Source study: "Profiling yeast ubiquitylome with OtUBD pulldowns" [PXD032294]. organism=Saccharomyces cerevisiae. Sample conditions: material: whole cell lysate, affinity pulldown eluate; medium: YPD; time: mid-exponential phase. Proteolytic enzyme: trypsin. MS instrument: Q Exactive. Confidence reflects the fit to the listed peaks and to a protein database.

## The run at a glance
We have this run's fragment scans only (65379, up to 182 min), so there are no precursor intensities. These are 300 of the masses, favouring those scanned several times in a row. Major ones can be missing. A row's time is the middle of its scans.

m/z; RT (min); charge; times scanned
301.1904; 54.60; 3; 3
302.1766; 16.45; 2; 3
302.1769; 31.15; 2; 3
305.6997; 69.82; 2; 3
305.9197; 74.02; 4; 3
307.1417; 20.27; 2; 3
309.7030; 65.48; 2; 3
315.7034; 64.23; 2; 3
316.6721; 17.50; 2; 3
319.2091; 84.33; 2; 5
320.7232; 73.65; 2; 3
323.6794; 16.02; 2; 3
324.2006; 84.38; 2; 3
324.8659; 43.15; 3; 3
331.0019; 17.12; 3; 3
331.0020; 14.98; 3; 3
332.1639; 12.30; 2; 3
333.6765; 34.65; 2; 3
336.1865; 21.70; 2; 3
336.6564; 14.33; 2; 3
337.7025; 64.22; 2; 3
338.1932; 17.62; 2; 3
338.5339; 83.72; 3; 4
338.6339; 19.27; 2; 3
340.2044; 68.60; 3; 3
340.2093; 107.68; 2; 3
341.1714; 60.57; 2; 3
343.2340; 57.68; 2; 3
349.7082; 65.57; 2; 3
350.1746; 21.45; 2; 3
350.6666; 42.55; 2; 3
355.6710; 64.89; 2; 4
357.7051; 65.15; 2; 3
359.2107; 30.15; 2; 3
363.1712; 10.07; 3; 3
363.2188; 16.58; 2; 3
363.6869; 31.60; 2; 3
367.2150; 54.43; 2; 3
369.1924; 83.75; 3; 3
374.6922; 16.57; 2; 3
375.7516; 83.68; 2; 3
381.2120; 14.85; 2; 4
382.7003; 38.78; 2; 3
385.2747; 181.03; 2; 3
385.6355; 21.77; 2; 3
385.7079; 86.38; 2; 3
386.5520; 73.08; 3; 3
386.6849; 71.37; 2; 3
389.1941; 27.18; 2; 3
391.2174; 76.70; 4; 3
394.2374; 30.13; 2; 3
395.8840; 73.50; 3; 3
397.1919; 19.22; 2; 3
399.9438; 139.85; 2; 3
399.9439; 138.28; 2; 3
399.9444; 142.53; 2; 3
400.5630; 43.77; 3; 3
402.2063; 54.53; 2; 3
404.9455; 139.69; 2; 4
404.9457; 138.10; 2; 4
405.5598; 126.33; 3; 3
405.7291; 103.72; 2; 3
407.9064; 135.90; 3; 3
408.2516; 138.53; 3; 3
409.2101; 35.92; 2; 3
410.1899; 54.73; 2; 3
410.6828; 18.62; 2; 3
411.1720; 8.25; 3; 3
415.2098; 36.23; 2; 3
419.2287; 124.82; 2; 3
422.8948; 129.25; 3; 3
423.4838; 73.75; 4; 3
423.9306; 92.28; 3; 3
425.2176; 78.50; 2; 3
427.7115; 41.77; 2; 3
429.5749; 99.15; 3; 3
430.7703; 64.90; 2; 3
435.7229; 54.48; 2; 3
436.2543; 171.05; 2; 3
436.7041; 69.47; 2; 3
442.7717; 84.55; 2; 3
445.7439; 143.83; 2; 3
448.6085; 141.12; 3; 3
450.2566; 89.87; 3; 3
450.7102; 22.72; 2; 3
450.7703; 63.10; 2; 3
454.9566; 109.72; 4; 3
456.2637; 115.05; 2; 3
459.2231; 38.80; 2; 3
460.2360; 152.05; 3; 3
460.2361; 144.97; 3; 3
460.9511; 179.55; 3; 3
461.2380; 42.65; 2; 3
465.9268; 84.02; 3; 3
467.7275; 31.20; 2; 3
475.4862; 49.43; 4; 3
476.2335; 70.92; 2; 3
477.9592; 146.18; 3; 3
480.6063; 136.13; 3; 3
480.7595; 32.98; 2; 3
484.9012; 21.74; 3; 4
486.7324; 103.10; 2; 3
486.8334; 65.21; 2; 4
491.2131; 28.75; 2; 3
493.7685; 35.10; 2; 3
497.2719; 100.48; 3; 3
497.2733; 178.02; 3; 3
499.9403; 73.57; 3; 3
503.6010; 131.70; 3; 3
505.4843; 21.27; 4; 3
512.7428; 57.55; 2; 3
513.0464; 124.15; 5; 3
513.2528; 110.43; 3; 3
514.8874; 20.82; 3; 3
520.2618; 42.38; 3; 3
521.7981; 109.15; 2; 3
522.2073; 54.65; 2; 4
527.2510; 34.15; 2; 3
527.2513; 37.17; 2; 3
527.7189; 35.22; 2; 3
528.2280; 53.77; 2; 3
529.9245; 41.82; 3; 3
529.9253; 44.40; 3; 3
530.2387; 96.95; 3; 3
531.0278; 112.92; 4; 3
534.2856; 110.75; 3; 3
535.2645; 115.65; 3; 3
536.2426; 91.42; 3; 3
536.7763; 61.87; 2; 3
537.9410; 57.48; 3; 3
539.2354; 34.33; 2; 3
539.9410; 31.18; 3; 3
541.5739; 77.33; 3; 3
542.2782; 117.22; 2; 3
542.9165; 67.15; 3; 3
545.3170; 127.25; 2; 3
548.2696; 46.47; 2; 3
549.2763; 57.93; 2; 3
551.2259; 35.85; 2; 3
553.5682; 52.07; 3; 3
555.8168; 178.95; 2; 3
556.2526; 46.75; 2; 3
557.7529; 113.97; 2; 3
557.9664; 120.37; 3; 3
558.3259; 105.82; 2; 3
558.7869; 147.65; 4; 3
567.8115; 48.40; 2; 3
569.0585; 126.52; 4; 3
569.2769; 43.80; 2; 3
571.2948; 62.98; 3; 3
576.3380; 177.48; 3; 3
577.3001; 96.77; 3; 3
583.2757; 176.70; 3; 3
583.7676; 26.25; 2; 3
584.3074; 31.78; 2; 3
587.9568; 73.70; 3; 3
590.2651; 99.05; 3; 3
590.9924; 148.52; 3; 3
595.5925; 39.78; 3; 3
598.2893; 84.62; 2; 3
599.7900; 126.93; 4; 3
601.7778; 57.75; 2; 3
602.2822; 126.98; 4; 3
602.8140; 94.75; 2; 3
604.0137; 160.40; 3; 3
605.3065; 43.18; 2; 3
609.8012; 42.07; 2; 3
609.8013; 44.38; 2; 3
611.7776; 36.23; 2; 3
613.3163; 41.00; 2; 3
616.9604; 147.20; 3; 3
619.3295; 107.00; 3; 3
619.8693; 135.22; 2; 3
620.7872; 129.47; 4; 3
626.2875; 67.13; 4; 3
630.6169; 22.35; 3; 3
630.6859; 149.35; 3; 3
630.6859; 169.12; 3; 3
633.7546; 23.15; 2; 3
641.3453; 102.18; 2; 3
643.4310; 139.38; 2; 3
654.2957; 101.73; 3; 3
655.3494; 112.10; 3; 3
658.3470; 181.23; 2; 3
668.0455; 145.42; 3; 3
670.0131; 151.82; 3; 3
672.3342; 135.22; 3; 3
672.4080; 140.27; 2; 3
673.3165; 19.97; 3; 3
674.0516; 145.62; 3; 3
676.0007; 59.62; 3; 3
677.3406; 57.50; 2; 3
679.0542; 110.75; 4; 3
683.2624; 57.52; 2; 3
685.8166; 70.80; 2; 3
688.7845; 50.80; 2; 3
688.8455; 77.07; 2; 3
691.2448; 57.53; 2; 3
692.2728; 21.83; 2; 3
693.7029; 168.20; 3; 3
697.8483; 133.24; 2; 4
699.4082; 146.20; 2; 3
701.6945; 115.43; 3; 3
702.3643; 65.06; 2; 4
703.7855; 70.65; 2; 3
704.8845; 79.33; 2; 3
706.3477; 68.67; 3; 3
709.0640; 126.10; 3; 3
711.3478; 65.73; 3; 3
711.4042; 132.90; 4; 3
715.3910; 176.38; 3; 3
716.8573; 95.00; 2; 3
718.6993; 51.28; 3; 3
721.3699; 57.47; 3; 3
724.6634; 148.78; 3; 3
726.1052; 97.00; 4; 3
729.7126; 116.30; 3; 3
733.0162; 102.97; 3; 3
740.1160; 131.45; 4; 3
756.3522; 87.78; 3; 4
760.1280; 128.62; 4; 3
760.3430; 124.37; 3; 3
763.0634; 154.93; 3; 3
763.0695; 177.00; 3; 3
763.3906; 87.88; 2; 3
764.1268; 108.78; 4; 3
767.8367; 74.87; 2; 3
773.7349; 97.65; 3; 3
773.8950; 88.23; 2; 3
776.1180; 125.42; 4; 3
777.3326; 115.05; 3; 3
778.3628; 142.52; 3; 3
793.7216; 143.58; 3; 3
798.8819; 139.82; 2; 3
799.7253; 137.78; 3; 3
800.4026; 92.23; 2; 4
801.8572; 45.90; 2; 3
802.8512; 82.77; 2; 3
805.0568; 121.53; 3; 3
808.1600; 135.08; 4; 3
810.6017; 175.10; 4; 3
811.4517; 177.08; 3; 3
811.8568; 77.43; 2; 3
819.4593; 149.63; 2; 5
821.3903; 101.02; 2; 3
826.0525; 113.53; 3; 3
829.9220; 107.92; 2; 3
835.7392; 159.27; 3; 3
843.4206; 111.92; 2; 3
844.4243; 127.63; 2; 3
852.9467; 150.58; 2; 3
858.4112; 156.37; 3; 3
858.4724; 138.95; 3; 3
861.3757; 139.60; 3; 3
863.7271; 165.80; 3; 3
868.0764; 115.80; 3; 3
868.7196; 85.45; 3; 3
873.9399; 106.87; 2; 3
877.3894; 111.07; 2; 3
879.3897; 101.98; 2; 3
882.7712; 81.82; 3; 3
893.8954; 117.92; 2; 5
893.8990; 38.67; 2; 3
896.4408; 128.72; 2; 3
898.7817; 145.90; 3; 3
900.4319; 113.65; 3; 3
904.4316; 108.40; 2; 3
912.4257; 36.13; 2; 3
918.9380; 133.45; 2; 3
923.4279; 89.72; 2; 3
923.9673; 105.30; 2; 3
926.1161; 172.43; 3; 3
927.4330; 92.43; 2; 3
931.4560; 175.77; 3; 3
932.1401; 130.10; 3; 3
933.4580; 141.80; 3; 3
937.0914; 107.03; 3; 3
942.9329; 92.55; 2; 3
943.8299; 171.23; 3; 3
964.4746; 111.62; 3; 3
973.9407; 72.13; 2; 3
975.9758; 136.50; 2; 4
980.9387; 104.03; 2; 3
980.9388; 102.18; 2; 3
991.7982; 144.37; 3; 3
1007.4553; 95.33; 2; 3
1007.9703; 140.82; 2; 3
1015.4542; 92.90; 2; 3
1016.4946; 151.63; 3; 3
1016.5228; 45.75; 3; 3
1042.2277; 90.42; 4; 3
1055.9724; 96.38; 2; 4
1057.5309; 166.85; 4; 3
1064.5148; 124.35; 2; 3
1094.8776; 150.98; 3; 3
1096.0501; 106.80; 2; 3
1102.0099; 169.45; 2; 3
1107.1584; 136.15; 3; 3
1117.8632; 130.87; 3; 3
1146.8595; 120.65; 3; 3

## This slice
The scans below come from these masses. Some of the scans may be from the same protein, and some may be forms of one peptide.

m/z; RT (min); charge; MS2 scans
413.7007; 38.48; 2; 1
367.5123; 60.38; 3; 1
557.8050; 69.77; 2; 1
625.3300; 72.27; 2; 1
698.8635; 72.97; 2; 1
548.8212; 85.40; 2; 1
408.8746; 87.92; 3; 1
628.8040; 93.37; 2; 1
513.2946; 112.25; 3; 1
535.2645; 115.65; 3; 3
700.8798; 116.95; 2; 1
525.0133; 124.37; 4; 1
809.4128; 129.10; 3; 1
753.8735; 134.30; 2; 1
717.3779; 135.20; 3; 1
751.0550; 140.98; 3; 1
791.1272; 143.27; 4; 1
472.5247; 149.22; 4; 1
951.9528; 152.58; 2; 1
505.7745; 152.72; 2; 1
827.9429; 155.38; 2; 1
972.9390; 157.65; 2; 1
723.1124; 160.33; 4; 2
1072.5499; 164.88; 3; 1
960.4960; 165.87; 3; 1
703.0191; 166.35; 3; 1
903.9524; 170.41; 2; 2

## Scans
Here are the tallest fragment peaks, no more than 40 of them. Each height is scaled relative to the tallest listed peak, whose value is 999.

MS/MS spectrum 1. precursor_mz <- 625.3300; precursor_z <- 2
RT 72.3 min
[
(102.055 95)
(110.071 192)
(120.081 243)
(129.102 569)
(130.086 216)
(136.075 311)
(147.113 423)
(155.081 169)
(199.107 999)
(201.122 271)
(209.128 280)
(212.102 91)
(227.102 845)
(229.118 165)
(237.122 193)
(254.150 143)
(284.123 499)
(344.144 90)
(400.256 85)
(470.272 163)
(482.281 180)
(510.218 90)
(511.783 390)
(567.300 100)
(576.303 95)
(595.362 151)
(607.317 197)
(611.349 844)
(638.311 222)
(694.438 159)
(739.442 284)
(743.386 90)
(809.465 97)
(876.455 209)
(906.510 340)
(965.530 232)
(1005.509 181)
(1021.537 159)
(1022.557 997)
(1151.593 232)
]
Peaks accounted for:
mz,ion
102.055,Imm-E
110.071,Imm-H
201.122,a2
229.118,b2
344.144,b3
482.281,y4
595.362,y5
694.438,y6
809.465,y7
906.510,y8
1021.537,y9
Call: VEDPDVIIGHR, 99%
Source protein: DNA polymerase alpha catalytic subunit A (POL1, P13382)

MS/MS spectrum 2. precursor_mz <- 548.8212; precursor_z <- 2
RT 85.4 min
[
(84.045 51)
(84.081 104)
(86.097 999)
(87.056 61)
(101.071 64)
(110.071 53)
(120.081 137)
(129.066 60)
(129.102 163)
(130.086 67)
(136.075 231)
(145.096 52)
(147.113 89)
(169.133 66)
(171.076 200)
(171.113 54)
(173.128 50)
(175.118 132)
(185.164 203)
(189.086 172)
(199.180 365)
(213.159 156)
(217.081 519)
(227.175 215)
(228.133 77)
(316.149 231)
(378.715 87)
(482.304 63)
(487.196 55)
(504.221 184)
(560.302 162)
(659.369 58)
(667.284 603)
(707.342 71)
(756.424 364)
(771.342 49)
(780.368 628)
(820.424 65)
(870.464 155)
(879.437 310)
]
Peaks accounted for:
mz,ion
84.045,Imm-Q-NH3
84.081,Imm-K-NH3
86.097,Imm-L/I
87.056,Imm-N
101.071,Imm-Q
129.102,y1-H2O
130.086,y1-NH3
147.113,y1
199.180,a2
227.175,b2
378.715,y7++
560.302,y5
659.369,y6
756.424,y7
870.464,y8
Call: LLNPVGLQDK, 99%
Source protein: Phosphoacetylglucosamine mutase (PCM1, P38628)

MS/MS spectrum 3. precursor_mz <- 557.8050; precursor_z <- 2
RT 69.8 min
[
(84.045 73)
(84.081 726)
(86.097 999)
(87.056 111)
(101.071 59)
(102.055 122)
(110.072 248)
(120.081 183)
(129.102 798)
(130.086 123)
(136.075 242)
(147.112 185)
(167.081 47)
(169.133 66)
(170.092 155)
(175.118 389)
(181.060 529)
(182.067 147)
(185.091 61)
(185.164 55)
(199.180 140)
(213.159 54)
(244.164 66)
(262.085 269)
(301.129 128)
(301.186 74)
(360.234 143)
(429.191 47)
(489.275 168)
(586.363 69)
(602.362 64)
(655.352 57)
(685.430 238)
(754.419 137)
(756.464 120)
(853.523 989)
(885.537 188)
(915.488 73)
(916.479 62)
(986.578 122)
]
Peaks accounted for:
mz,ion
84.045,Imm-Q-NH3
86.097,Imm-L/I
87.056,a1
101.071,Imm-Q
175.118,y1
262.085,b2
586.363,y5
685.430,y6
756.464,y7
853.523,y8
Call: NM(+15.99)PAVQVALR, 99%
Source protein: DNA polymerase alpha catalytic subunit A (POL1, P13382)
Looks chimeric with: LLYHQVPSEIEGKR (3+), giving y3 360.234, y4 489.275, y5 602.362, b5 655.352, b6 754.419, y8 915.488

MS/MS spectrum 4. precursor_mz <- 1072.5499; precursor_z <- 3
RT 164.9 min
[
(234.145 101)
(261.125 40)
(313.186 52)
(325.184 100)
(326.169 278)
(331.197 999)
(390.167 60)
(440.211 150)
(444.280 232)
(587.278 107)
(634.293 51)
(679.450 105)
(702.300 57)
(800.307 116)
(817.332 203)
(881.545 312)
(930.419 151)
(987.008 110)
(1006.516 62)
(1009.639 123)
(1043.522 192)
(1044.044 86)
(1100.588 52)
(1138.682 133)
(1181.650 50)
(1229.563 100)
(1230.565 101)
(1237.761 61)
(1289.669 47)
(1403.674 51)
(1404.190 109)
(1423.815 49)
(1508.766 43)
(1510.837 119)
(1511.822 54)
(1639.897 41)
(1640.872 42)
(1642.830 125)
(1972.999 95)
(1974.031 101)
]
Peaks accounted for:
mz,ion
234.145,y2
313.186,y3-H2O
326.169,PID internal
331.197,y3
440.211,PIDN internal
444.280,y4
587.278,PIDNF internal
881.545,y8
987.008,y18++
1009.639,y9
1138.682,y10
1237.761,y11
1423.815,y13
1510.837,y14
1639.897,y15
1972.999,y18
Call: SIPIDNFDDILGEFESGEVEKPNILLPSK, 90%
Source protein: DNA polymerase alpha catalytic subunit A (POL1, P13382)

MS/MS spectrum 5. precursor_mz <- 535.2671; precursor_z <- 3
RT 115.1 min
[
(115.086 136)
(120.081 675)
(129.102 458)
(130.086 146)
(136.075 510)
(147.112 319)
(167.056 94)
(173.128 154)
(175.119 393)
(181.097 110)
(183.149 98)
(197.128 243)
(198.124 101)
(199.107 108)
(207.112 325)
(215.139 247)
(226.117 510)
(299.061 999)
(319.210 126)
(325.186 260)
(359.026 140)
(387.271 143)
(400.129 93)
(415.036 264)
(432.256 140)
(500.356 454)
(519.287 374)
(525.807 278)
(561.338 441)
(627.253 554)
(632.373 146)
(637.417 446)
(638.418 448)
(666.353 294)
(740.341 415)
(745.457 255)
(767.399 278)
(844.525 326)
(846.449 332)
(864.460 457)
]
Peaks accounted for:
mz,ion
120.081,Imm-F
175.119,y1
325.186,NIP internal
400.129,b3
432.256,y4
519.287,y5
627.253,b5
666.353,y6
740.341,b6
767.399,y7
846.449,y8-H2O
864.460,y8
Call: M(+15.99)HDLNIPTFSSIGR, 99%
Source protein: DNA polymerase alpha catalytic subunit A (POL1, P13382)

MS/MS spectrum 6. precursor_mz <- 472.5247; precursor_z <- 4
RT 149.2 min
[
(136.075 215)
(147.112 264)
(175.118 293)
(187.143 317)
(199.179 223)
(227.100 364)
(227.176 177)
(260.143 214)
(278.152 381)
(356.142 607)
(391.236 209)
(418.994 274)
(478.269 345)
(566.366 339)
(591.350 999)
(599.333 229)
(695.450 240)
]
Peaks accounted for:
mz,ion
147.112,y1
227.100,PE internal
260.143,y2-H2O
278.152,y2
356.142,PEE internal
391.236,y3
478.269,y4
591.350,y5
599.333,b10++
695.450,b6
Call: TRKPIVPEEFVLSIMK, 90%
Source protein: tRNA acetyltransferase TAN1 (TAN1, P53072)

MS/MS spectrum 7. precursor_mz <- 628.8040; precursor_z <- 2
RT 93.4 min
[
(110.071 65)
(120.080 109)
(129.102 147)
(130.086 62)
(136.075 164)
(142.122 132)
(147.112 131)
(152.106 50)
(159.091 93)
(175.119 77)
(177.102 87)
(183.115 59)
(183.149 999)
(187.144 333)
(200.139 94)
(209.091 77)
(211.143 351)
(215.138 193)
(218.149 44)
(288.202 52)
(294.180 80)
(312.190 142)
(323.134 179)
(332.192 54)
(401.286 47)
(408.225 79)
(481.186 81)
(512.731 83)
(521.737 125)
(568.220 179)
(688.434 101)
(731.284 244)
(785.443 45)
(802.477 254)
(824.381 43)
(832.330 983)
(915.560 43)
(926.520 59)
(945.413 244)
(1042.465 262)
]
Peaks accounted for:
mz,ion
129.102,y1-H2O
130.086,y1-NH3
136.075,Imm-Y
147.112,y1
183.149,PI-CO internal
187.144,a2
200.139,y2-H2O
211.143,PI internal
215.138,b2
218.149,y2
294.180,b3-H2O
312.190,b3
332.192,y3
481.186,y4
512.731,y9-H2O++
521.737,y9++
568.220,y5
731.284,y6
832.330,y7
945.413,y8
1042.465,y9
Call: LTPITYSC(+45.99)NAK, 99%
Source protein: tRNA acetyltransferase TAN1 (TAN1, P53072)

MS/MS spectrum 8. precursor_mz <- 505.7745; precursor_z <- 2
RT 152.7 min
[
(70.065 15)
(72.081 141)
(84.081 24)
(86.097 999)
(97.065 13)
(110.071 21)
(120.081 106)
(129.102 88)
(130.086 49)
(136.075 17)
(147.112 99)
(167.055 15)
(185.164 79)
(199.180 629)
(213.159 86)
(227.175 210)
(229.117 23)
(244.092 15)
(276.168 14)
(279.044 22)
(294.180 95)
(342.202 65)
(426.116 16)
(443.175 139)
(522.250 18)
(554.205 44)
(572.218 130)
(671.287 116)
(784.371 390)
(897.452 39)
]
Peaks accounted for:
mz,ion
72.081,Imm-V
84.081,Imm-K-NH3
86.097,Imm-L/I
120.081,Imm-F
129.102,y1-H2O
130.086,y1-NH3
147.112,y1
185.164,LV-CO internal
199.180,a2
213.159,LV internal
227.175,b2
229.117,VE internal
276.168,y2-H2O
279.044,EC(+45.99) internal
294.180,y2
342.202,LVE internal
426.116,EC(+45.99)F internal
443.175,y3
554.205,y4-H2O
572.218,y4
671.287,y5
784.371,y6
897.452,y7
Call: LILVEC(+45.99)FK, 99%
Source protein: tRNA acetyltransferase TAN1 (TAN1, P53072)

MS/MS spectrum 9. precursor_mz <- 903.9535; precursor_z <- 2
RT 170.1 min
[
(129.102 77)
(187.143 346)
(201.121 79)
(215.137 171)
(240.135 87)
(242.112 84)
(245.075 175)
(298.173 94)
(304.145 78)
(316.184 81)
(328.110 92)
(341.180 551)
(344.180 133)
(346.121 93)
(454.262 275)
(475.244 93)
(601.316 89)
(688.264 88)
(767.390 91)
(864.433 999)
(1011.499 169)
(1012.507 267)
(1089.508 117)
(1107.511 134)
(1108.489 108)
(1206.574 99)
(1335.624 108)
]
Peaks accounted for: none
Call: no reliable match

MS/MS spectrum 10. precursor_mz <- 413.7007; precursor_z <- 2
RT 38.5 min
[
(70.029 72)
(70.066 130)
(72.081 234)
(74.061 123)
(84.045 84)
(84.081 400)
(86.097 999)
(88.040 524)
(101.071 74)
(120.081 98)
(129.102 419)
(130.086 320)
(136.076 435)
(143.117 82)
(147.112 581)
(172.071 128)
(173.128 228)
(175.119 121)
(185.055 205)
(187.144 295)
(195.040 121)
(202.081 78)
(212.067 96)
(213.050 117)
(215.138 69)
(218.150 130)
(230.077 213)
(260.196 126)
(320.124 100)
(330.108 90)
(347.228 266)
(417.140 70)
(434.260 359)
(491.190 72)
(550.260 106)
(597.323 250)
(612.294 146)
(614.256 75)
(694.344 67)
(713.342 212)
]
Peaks accounted for:
mz,ion
84.081,Imm-K-NH3
86.097,Imm-L/I
88.040,a1
129.102,y1-H2O
130.086,y1-NH3
136.076,Imm-Y
147.112,y1
202.081,a2
212.067,b2-H2O
213.050,b2-NH3
230.077,b2
260.196,y2
347.228,y3
434.260,y4
597.323,y5
694.344,y6-NH3
Call: DNYSSLK, 99%
Source protein: Clathrin coat assembly protein AP180B (YAP1802, P53309)

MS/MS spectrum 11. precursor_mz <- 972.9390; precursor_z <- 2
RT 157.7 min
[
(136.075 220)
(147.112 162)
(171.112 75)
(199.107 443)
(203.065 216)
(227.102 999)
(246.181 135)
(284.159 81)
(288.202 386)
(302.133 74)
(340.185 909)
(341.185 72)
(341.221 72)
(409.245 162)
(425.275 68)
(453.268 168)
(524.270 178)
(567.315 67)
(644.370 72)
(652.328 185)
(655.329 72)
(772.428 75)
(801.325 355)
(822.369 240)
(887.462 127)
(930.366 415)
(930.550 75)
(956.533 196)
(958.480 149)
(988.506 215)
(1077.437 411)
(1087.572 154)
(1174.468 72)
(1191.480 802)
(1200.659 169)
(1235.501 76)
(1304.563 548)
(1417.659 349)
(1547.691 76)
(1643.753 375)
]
Peaks accounted for:
mz,ion
136.075,Imm-Y
147.112,y1
199.107,PE-CO internal
203.065,b2
227.102,PE internal
246.181,y2
302.133,b3
340.185,PEL internal
409.245,y3
453.268,PELL internal
524.270,y4
567.315,PELLN internal
652.328,y6
801.325,y7
822.369,y14++
930.366,y8
1077.437,y9
1191.480,y10
1304.563,y11
1417.659,y12
1643.753,y14
Call: SDVPELLNFEC(+45.99)GADYVK, 99%
Source protein: Phosphoacetylglucosamine mutase (PCM1, P38628)
Looks chimeric with: VDPTGISTIVPM(+15.99)ASHVDQTEHDLDILVTDQGLADLR (4+), giving y2 288.202, y6 644.370, y7 772.428, y9 988.506, y10 1087.572, y11 1200.659

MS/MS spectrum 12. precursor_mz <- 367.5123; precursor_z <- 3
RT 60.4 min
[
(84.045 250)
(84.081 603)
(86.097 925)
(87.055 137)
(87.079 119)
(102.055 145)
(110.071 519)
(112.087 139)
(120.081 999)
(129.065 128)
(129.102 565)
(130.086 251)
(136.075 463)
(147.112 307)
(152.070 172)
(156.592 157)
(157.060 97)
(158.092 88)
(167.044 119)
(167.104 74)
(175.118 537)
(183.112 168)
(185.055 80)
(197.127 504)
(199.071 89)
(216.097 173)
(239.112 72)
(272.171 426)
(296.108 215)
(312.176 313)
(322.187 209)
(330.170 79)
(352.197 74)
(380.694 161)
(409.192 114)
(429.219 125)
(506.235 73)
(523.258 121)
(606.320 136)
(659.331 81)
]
Peaks accounted for:
mz,ion
84.045,Imm-E-H2O
84.081,Imm-K-NH3
86.097,Imm-L/I
87.055,a1
102.055,Imm-E
110.071,Imm-H
129.102,y1-H2O
130.086,y1-NH3
147.112,y1
216.097,a2
296.108,y2
330.170,y5++
352.197,THI internal
380.694,y6++
409.192,y3
429.219,y7++
659.331,y5
Call: NEPTHIIC(+45.99)K, 99%
Source protein: Sec sixty-one protein homolog (SSH1, P38353)

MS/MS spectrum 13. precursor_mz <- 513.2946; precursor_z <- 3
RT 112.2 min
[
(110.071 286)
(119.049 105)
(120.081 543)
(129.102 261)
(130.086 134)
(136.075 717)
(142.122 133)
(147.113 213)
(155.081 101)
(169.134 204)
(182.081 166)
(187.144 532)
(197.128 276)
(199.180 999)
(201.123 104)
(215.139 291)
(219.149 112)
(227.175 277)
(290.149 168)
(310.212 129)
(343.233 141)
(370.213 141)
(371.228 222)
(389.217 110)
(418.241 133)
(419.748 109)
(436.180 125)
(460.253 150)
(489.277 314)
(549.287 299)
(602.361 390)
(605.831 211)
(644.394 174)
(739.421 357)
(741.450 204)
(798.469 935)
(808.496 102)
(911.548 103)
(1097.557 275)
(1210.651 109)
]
Peaks accounted for:
mz,ion
110.071,Imm-H
187.144,a2
197.128,b2-H2O
215.139,b2
310.212,b3-H2O
370.213,y7++
371.228,ILSG internal
418.241,y4
419.748,y8++
489.277,y5
549.287,y11++
602.361,y6
605.831,y12++
739.421,y7
1210.651,y12
Call: ITILSGDVHLASVGR, 99%
Source protein: Uncharacterized protein YGR266W (YGR266W, P53326)

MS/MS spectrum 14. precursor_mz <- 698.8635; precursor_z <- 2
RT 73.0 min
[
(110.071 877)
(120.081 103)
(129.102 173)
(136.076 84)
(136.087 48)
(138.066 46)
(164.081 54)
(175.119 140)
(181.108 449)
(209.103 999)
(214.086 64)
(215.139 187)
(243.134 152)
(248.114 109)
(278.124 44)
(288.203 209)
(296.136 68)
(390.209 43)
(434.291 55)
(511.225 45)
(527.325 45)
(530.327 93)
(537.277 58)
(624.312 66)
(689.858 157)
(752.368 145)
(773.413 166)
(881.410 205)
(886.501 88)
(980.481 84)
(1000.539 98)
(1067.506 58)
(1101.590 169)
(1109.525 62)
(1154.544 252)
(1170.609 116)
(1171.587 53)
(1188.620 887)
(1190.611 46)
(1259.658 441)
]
Peaks accounted for:
mz,ion
110.071,Imm-H
175.119,y1
181.108,a2
209.103,b2
215.139,EL-CO internal
243.134,EL internal
278.124,b3-H2O
288.203,y2
296.136,b3
511.225,b5
530.327,y4
624.312,b6
689.858,parent-H2O++
773.413,y6
886.501,y7
980.481,b9
1000.539,y8
1101.590,y9
1109.525,b10
1170.609,y10-H2O
1171.587,y10-NH3
1188.620,y10
1259.658,y11
Call: HASTNINELEIR, 99%
Source protein: Carbamoyl phosphate synthase arginine-specific large chain (CPA2, P03965)

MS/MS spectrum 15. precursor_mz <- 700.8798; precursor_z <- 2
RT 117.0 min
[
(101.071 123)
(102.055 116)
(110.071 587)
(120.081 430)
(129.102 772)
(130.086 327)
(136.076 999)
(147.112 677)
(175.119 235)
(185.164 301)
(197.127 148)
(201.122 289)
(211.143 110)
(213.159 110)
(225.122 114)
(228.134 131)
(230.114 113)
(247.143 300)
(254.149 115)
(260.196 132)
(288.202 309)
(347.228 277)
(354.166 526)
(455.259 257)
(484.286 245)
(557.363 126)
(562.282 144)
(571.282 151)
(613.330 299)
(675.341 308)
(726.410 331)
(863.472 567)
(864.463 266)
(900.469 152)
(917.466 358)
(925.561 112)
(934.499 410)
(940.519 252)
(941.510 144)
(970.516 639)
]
Peaks accounted for:
mz,ion
101.071,Imm-Q
102.055,Imm-E
110.071,Imm-H
129.102,y1-H2O
130.086,y1-NH3
147.112,y1
197.127,a2
201.122,SL internal
225.122,b2
260.196,y2
347.228,y3
354.166,b3
484.286,y4
562.282,b10-H2O++
571.282,b10++
613.330,y5
675.341,b6
726.410,y6
863.472,y7
917.466,b8
934.499,y8
Call: (-17.03)-QLELAHLEHSLK, 99%
Source protein: Phosphoacetylglucosamine mutase (PCM1, P38628)

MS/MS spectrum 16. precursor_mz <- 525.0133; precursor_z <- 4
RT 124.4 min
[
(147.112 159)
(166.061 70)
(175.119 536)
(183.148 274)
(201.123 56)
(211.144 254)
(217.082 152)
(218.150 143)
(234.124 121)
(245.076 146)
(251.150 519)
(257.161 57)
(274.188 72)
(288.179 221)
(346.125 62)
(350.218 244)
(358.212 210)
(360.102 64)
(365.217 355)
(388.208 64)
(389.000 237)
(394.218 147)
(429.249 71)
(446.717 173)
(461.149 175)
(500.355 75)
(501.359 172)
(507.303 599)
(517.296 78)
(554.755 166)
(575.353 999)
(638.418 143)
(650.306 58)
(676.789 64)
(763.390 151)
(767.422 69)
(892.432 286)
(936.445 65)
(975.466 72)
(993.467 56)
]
Peaks accounted for:
mz,ion
147.112,y1
183.148,PI-CO internal
201.123,y2-NH3
211.144,PI internal
217.082,TD internal
218.150,y2
245.076,DE internal
251.150,b2
288.179,y5++
346.125,ETD internal
358.212,PIF internal
360.102,DED internal
365.217,y3
388.208,b3
429.249,PIFA internal
446.717,b7++
461.149,TDED internal
554.755,b9++
575.353,y5
650.306,b5
676.789,b11++
763.390,b6
892.432,b7
975.466,b8-H2O
993.467,b8
Call: LHHFDLETDEDAVPIFAK, 99%
Source protein: Uncharacterized protein YGR266W (YGR266W, P53326)

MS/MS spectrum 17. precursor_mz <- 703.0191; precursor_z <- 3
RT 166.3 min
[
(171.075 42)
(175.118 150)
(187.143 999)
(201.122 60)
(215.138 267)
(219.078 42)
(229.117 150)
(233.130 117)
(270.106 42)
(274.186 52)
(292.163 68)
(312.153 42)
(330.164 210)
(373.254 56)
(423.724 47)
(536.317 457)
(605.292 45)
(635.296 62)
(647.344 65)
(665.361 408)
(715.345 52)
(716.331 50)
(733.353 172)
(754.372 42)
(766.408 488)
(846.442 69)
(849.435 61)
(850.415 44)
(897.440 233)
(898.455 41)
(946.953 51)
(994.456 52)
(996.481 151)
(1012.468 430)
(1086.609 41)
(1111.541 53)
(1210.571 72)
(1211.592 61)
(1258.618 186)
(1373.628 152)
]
Peaks accounted for:
mz,ion
175.118,y1
187.143,a2
201.122,LD-CO internal
215.138,b2
229.117,LD internal
274.186,y2
292.163,YK internal
312.153,b3-H2O
330.164,b3
373.254,y3
536.317,y4
647.344,y5-H2O
665.361,y5
766.408,y6
849.435,b7
897.440,y7
946.953,y15++
994.456,y8-H2O
1012.468,y8
1111.541,y9
1258.618,y10
1373.628,y11
Call: TLDLYKDFVDMTEYVVR, 99%
Source protein: Clathrin coat assembly protein AP180B (YAP1802, P53309)

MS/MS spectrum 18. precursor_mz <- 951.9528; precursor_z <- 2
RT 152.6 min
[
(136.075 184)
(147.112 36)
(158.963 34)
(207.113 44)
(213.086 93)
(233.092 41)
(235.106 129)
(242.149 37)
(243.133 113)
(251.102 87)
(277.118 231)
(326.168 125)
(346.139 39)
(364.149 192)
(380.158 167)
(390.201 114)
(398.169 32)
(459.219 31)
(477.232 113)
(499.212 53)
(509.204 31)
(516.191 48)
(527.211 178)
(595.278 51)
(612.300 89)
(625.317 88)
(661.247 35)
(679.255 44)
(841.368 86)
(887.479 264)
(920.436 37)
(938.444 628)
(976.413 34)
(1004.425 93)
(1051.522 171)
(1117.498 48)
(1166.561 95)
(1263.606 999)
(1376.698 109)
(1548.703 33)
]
Peaks accounted for:
mz,ion
136.075,Imm-Y
147.112,y1
207.113,SF-CO internal
213.086,PD internal
233.092,b2-H2O
235.106,SF internal
243.133,EL internal
251.102,b2
277.118,FE internal
326.168,LPD internal
346.139,SFE-H2O internal
364.149,SFE internal
380.158,b3-H2O
390.201,FEL internal
398.169,b3
477.232,SFEL internal
509.204,b4-H2O
516.191,PSESD internal
527.211,b4
625.317,y5
679.255,PSESDY internal
920.436,y8-H2O
938.444,y8
1051.522,y9
1166.561,y10
1263.606,y11
1376.698,y12
Call: YSFELPDIPSESDYLK, 99%
Source protein: DNA polymerase alpha catalytic subunit A (POL1, P13382)

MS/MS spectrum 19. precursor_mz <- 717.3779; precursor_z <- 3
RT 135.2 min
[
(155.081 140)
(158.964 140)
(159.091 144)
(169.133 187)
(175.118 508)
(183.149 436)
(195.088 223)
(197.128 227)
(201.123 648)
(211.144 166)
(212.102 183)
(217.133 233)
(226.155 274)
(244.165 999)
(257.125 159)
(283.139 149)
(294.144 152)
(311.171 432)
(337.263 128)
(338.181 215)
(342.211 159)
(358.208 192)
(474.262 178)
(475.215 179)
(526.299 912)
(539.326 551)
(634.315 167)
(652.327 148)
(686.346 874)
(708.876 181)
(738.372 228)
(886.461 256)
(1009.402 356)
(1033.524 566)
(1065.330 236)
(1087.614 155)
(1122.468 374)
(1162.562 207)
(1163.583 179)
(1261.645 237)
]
Peaks accounted for:
mz,ion
195.088,b2
226.155,y2-H2O
244.165,y2
475.215,b9++
634.315,y6
652.327,b12++
708.876,b13++
1087.614,y10
Call: HGPSFAQSHILQIVGFGEPK selected as M+1, 90%
Source protein: EST/SMG-like protein 2 (ESL2, P36168)

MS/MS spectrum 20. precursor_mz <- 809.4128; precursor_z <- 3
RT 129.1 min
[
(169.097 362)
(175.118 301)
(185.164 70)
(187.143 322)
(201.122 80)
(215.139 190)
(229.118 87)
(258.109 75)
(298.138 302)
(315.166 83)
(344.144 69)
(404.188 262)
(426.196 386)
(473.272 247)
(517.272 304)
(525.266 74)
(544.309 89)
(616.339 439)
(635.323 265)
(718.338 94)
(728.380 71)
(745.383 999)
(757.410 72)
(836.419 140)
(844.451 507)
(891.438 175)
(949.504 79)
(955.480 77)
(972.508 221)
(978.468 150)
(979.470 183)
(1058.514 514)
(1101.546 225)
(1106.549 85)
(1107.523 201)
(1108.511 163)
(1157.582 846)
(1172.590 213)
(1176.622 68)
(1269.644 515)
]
Peaks accounted for:
mz,ion
169.097,PA internal
175.118,y1
201.122,VE-CO internal
229.118,VE internal
258.109,EQ internal
298.138,PAE internal
404.188,y3
426.196,PAEQ internal
517.272,y4
525.266,PAEQV internal
616.339,y5
635.323,y11++
745.383,y6
757.410,b7
844.451,y7
955.480,b17++
972.508,y8
1058.514,b9
1101.546,y9
1157.582,b10
1172.590,y10
1269.644,y11
Call: KLLASEDWDVPAEQVEVINDR, 99%
Source protein: Phosphoacetylglucosamine mutase (PCM1, P38628)

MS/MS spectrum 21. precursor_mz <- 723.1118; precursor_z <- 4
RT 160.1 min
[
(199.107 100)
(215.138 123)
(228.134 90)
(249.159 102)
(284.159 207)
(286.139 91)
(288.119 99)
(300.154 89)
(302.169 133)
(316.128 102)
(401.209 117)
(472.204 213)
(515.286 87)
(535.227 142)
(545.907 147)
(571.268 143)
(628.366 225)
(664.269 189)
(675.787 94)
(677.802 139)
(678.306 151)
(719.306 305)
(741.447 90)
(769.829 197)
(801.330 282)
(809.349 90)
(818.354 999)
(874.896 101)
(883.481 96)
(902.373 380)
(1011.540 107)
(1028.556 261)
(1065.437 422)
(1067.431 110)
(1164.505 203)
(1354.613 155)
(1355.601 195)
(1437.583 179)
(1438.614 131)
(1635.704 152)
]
Peaks accounted for: none
Call: unknown

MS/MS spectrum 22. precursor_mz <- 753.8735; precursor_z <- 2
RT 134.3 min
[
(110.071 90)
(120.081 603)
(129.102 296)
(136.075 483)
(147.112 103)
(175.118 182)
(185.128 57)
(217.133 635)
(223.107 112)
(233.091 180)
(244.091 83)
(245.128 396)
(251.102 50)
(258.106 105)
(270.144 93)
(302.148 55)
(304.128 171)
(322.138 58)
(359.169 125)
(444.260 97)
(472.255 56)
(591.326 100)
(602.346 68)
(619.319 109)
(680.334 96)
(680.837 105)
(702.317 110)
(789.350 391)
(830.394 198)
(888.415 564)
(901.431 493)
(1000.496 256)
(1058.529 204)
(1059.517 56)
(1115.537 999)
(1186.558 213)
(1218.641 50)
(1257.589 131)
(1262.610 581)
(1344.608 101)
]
Peaks accounted for:
mz,ion
120.081,Imm-F
136.075,Imm-Y
175.118,y1
217.133,a2
245.128,b2
302.148,PFG internal
359.169,PFGG internal
472.255,PFGGI internal
591.326,a6
619.319,b6
680.334,y12++
680.837,y12++ 13C
702.317,y5
789.350,y6
888.415,y7
1058.529,y9
1115.537,y10
1262.610,y11
Call: FPFGGIVSSNYYR, 99%
Source protein: DNA polymerase alpha catalytic subunit A (POL1, P13382)

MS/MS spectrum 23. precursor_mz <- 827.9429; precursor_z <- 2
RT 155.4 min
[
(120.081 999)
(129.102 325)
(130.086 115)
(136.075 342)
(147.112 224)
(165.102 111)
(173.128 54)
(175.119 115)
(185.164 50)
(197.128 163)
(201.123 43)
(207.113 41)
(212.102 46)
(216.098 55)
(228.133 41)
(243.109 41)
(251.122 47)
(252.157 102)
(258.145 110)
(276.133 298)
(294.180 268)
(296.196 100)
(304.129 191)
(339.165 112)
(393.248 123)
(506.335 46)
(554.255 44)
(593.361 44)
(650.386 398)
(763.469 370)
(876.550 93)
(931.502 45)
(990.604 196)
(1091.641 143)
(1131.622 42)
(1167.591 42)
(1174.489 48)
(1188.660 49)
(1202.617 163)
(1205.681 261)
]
Peaks accounted for:
mz,ion
120.081,Imm-F
129.102,y1-H2O
130.086,y1-NH3
147.112,y1
173.128,SL-CO internal
201.123,SL internal
216.098,NT internal
228.133,NI internal
243.109,QN internal
258.145,LGS internal
276.133,FQ internal
294.180,y2
304.129,b3-H2O
393.248,y3
506.335,y4
593.361,y5
650.386,y6
763.469,y7
876.550,y8
990.604,y9
1091.641,y10
1188.660,y11-NH3
1205.681,y11
Call: SSFQNTNILGSLVFK, 99%
Source protein: EST/SMG-like protein 2 (ESL2, P36168)

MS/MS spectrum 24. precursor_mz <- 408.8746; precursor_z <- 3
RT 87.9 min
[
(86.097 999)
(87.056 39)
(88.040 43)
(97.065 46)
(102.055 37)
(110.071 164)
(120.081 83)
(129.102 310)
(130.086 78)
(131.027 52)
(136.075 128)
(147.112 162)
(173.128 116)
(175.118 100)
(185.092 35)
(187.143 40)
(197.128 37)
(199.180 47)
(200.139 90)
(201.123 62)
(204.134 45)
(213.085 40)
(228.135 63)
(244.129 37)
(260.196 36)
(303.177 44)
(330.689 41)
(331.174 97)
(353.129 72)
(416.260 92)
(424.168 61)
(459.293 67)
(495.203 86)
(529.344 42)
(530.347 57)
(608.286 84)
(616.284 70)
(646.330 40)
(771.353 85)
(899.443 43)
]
Peaks accounted for:
mz,ion
86.097,Imm-L/I
88.040,Imm-D
129.102,y1-H2O
130.086,y1-NH3
136.075,Imm-Y
147.112,y1
185.092,PD-CO internal
204.134,y2
213.085,PD internal
244.129,DK internal
353.129,y3
424.168,y4
495.203,y5
608.286,y6
771.353,y7
899.443,y8
Call: IPDKYLAAC(+45.99)GK, 99%
Source protein: Elongation factor G, mitochondrial (MEF1, P25039)

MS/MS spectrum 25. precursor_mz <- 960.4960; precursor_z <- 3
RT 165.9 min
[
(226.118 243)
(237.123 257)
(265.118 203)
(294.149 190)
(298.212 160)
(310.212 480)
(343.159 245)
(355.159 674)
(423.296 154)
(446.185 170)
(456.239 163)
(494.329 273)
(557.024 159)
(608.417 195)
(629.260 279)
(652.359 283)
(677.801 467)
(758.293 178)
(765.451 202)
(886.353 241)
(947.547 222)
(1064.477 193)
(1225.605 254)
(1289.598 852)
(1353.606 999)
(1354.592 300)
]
Peaks accounted for:
mz,ion
294.149,y2
298.212,b3
310.212,LPV internal
343.159,LND internal
355.159,PQE internal
423.296,ILPV internal
446.185,QETS internal
456.239,ILND internal
494.329,b5
629.260,y5
652.359,PVILND internal
758.293,y6
886.353,y7
1289.598,y11-CH4SO
1353.606,y11
Call: AILPVILNDLVTYTPQEIQETSM(+15.99)M(+15.99)K, 90%
Source protein: Exportin-T (LOS1, P33418)

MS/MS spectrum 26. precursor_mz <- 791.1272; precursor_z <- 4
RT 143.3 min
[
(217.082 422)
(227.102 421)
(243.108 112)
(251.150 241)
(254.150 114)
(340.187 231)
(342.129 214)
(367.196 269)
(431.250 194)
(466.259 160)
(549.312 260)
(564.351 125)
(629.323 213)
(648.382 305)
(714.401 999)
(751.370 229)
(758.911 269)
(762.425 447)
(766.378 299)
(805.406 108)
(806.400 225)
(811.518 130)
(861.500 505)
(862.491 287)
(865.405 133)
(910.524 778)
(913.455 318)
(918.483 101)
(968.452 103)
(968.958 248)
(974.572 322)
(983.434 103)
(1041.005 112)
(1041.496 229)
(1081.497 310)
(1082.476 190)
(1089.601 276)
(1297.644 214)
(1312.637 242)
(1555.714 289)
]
Peaks accounted for:
mz,ion
217.082,b2
340.187,PEL internal
367.196,y3
466.259,y4
629.323,y5
766.378,y6
913.455,y7
1041.005,y18++
1081.497,b10
1312.637,y11
1555.714,y13
Call: SENNTDLHAVPELSVNEGDNIFHYVGYK, 90%
Source protein: EST/SMG-like protein 2 (ESL2, P36168)
Looks chimeric with: HLAGGLVNVLNGANQPVPEDLIK (3+), giving b2 251.150, b6 549.312, b7 648.382, y6 714.401, b8 762.425, y8 910.524, b10 974.572

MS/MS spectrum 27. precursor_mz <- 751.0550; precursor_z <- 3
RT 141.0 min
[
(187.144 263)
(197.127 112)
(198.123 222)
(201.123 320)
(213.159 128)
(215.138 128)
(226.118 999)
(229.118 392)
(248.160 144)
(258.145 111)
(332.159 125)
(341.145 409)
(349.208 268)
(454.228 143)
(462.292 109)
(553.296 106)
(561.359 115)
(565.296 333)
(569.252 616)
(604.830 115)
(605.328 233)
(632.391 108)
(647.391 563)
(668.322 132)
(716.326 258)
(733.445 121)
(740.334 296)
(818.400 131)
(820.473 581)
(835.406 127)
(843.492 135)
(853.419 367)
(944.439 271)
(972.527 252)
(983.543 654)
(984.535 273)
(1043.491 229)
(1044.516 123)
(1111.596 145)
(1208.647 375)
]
Peaks accounted for:
mz,ion
201.123,a2
229.118,b2
248.160,y2
341.145,PQD internal
349.208,y3
454.228,PQDL internal
462.292,y4
561.359,y5
569.252,PQDLD internal
604.830,y11++
632.391,y6
668.322,PQDLDV internal
716.326,b6
733.445,y7
820.473,y8
944.439,b8
983.543,y9
1043.491,b9
1111.596,y10
1208.647,y11
Call: VEFPQDLDVPQYSTAVITTK, 99%
Source protein: Proteasome chaperone 1 (PBA1, Q05778)

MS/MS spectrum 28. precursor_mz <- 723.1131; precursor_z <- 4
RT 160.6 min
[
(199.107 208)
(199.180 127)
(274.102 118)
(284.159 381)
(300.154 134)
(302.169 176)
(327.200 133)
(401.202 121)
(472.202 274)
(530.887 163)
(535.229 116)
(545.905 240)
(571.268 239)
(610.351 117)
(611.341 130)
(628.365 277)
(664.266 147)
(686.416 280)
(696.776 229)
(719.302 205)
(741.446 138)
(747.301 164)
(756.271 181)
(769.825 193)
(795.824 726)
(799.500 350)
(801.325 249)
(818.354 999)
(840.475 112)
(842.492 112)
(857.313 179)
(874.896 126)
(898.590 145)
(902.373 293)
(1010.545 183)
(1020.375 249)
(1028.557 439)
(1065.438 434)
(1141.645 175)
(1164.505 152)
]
Peaks accounted for: none
Call: unknown

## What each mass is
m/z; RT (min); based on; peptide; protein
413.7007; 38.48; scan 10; DNYSSLK; YAP1802
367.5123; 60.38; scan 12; NEPTHIIC(+45.99)K; SSH1
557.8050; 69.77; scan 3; NM(+15.99)PAVQVALR; POL1
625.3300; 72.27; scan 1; VEDPDVIIGHR; POL1
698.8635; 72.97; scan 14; HASTNINELEIR; CPA2
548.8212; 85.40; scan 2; LLNPVGLQDK; PCM1
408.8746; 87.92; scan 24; IPDKYLAAC(+45.99)GK; MEF1
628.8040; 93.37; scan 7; LTPITYSC(+45.99)NAK; TAN1
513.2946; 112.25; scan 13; ITILSGDVHLASVGR; YGR266W
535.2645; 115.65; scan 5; M(+15.99)HDLNIPTFSSIGR; POL1
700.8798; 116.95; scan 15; (-17.03)-QLELAHLEHSLK; PCM1
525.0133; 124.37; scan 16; LHHFDLETDEDAVPIFAK; YGR266W
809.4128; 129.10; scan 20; KLLASEDWDVPAEQVEVINDR; PCM1
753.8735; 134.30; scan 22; FPFGGIVSSNYYR; POL1
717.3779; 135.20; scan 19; HGPSFAQSHILQIVGFGEPK selected as M+1; ESL2
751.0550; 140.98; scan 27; VEFPQDLDVPQYSTAVITTK; PBA1
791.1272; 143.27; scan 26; SENNTDLHAVPELSVNEGDNIFHYVGYK; ESL2
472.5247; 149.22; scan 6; TRKPIVPEEFVLSIMK; TAN1
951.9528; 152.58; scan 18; YSFELPDIPSESDYLK; POL1
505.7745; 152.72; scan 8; LILVEC(+45.99)FK; TAN1
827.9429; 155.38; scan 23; SSFQNTNILGSLVFK; ESL2
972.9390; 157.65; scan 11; SDVPELLNFEC(+45.99)GADYVK; PCM1
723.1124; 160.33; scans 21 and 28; no label; -
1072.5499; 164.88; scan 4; SIPIDNFDDILGEFESGEVEKPNILLPSK; POL1
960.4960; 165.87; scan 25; AILPVILNDLVTYTPQEIQETSM(+15.99)M(+15.99)K; LOS1
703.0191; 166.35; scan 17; TLDLYKDFVDMTEYVVR; YAP1802
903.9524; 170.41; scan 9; no label; -

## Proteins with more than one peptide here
- Scans 1, 3, 4, 5, 18 and 22: 6 peptides of DNA polymerase alpha catalytic subunit A (POL1, P13382). These scans cover residues 134-162, 432-447, 629-639, 652-665, 1145-1154 and 1294-1306 of its 1468 residues.
- Scans 2, 11, 15 and 20: 4 peptides of Phosphoacetylglucosamine mutase (PCM1, P38628). These scans cover residues 239-276, 334-345 and 497-506 of its 557 residues.
- Scans 6, 7 and 8: 3 peptides of tRNA acetyltransferase TAN1 (TAN1, P53072). These scans cover residues 128-143, 161-171 and 243-250 of its 289 residues.
- Scans 10 and 17: 2 peptides of Clathrin coat assembly protein AP180B (YAP1802, P53309). These scans cover residues 130-136 and 217-233 of its 568 residues.
- Scans 13 and 16: 2 peptides of Uncharacterized protein YGR266W (YGR266W, P53326). These scans cover residues 488-502 and 563-580 of its 701 residues.
- Scans 19, 23 and 26: 3 peptides of EST/SMG-like protein 2 (ESL2, P36168). These scans cover residues 573-592, 890-904 and 932-959 of its 1195 residues.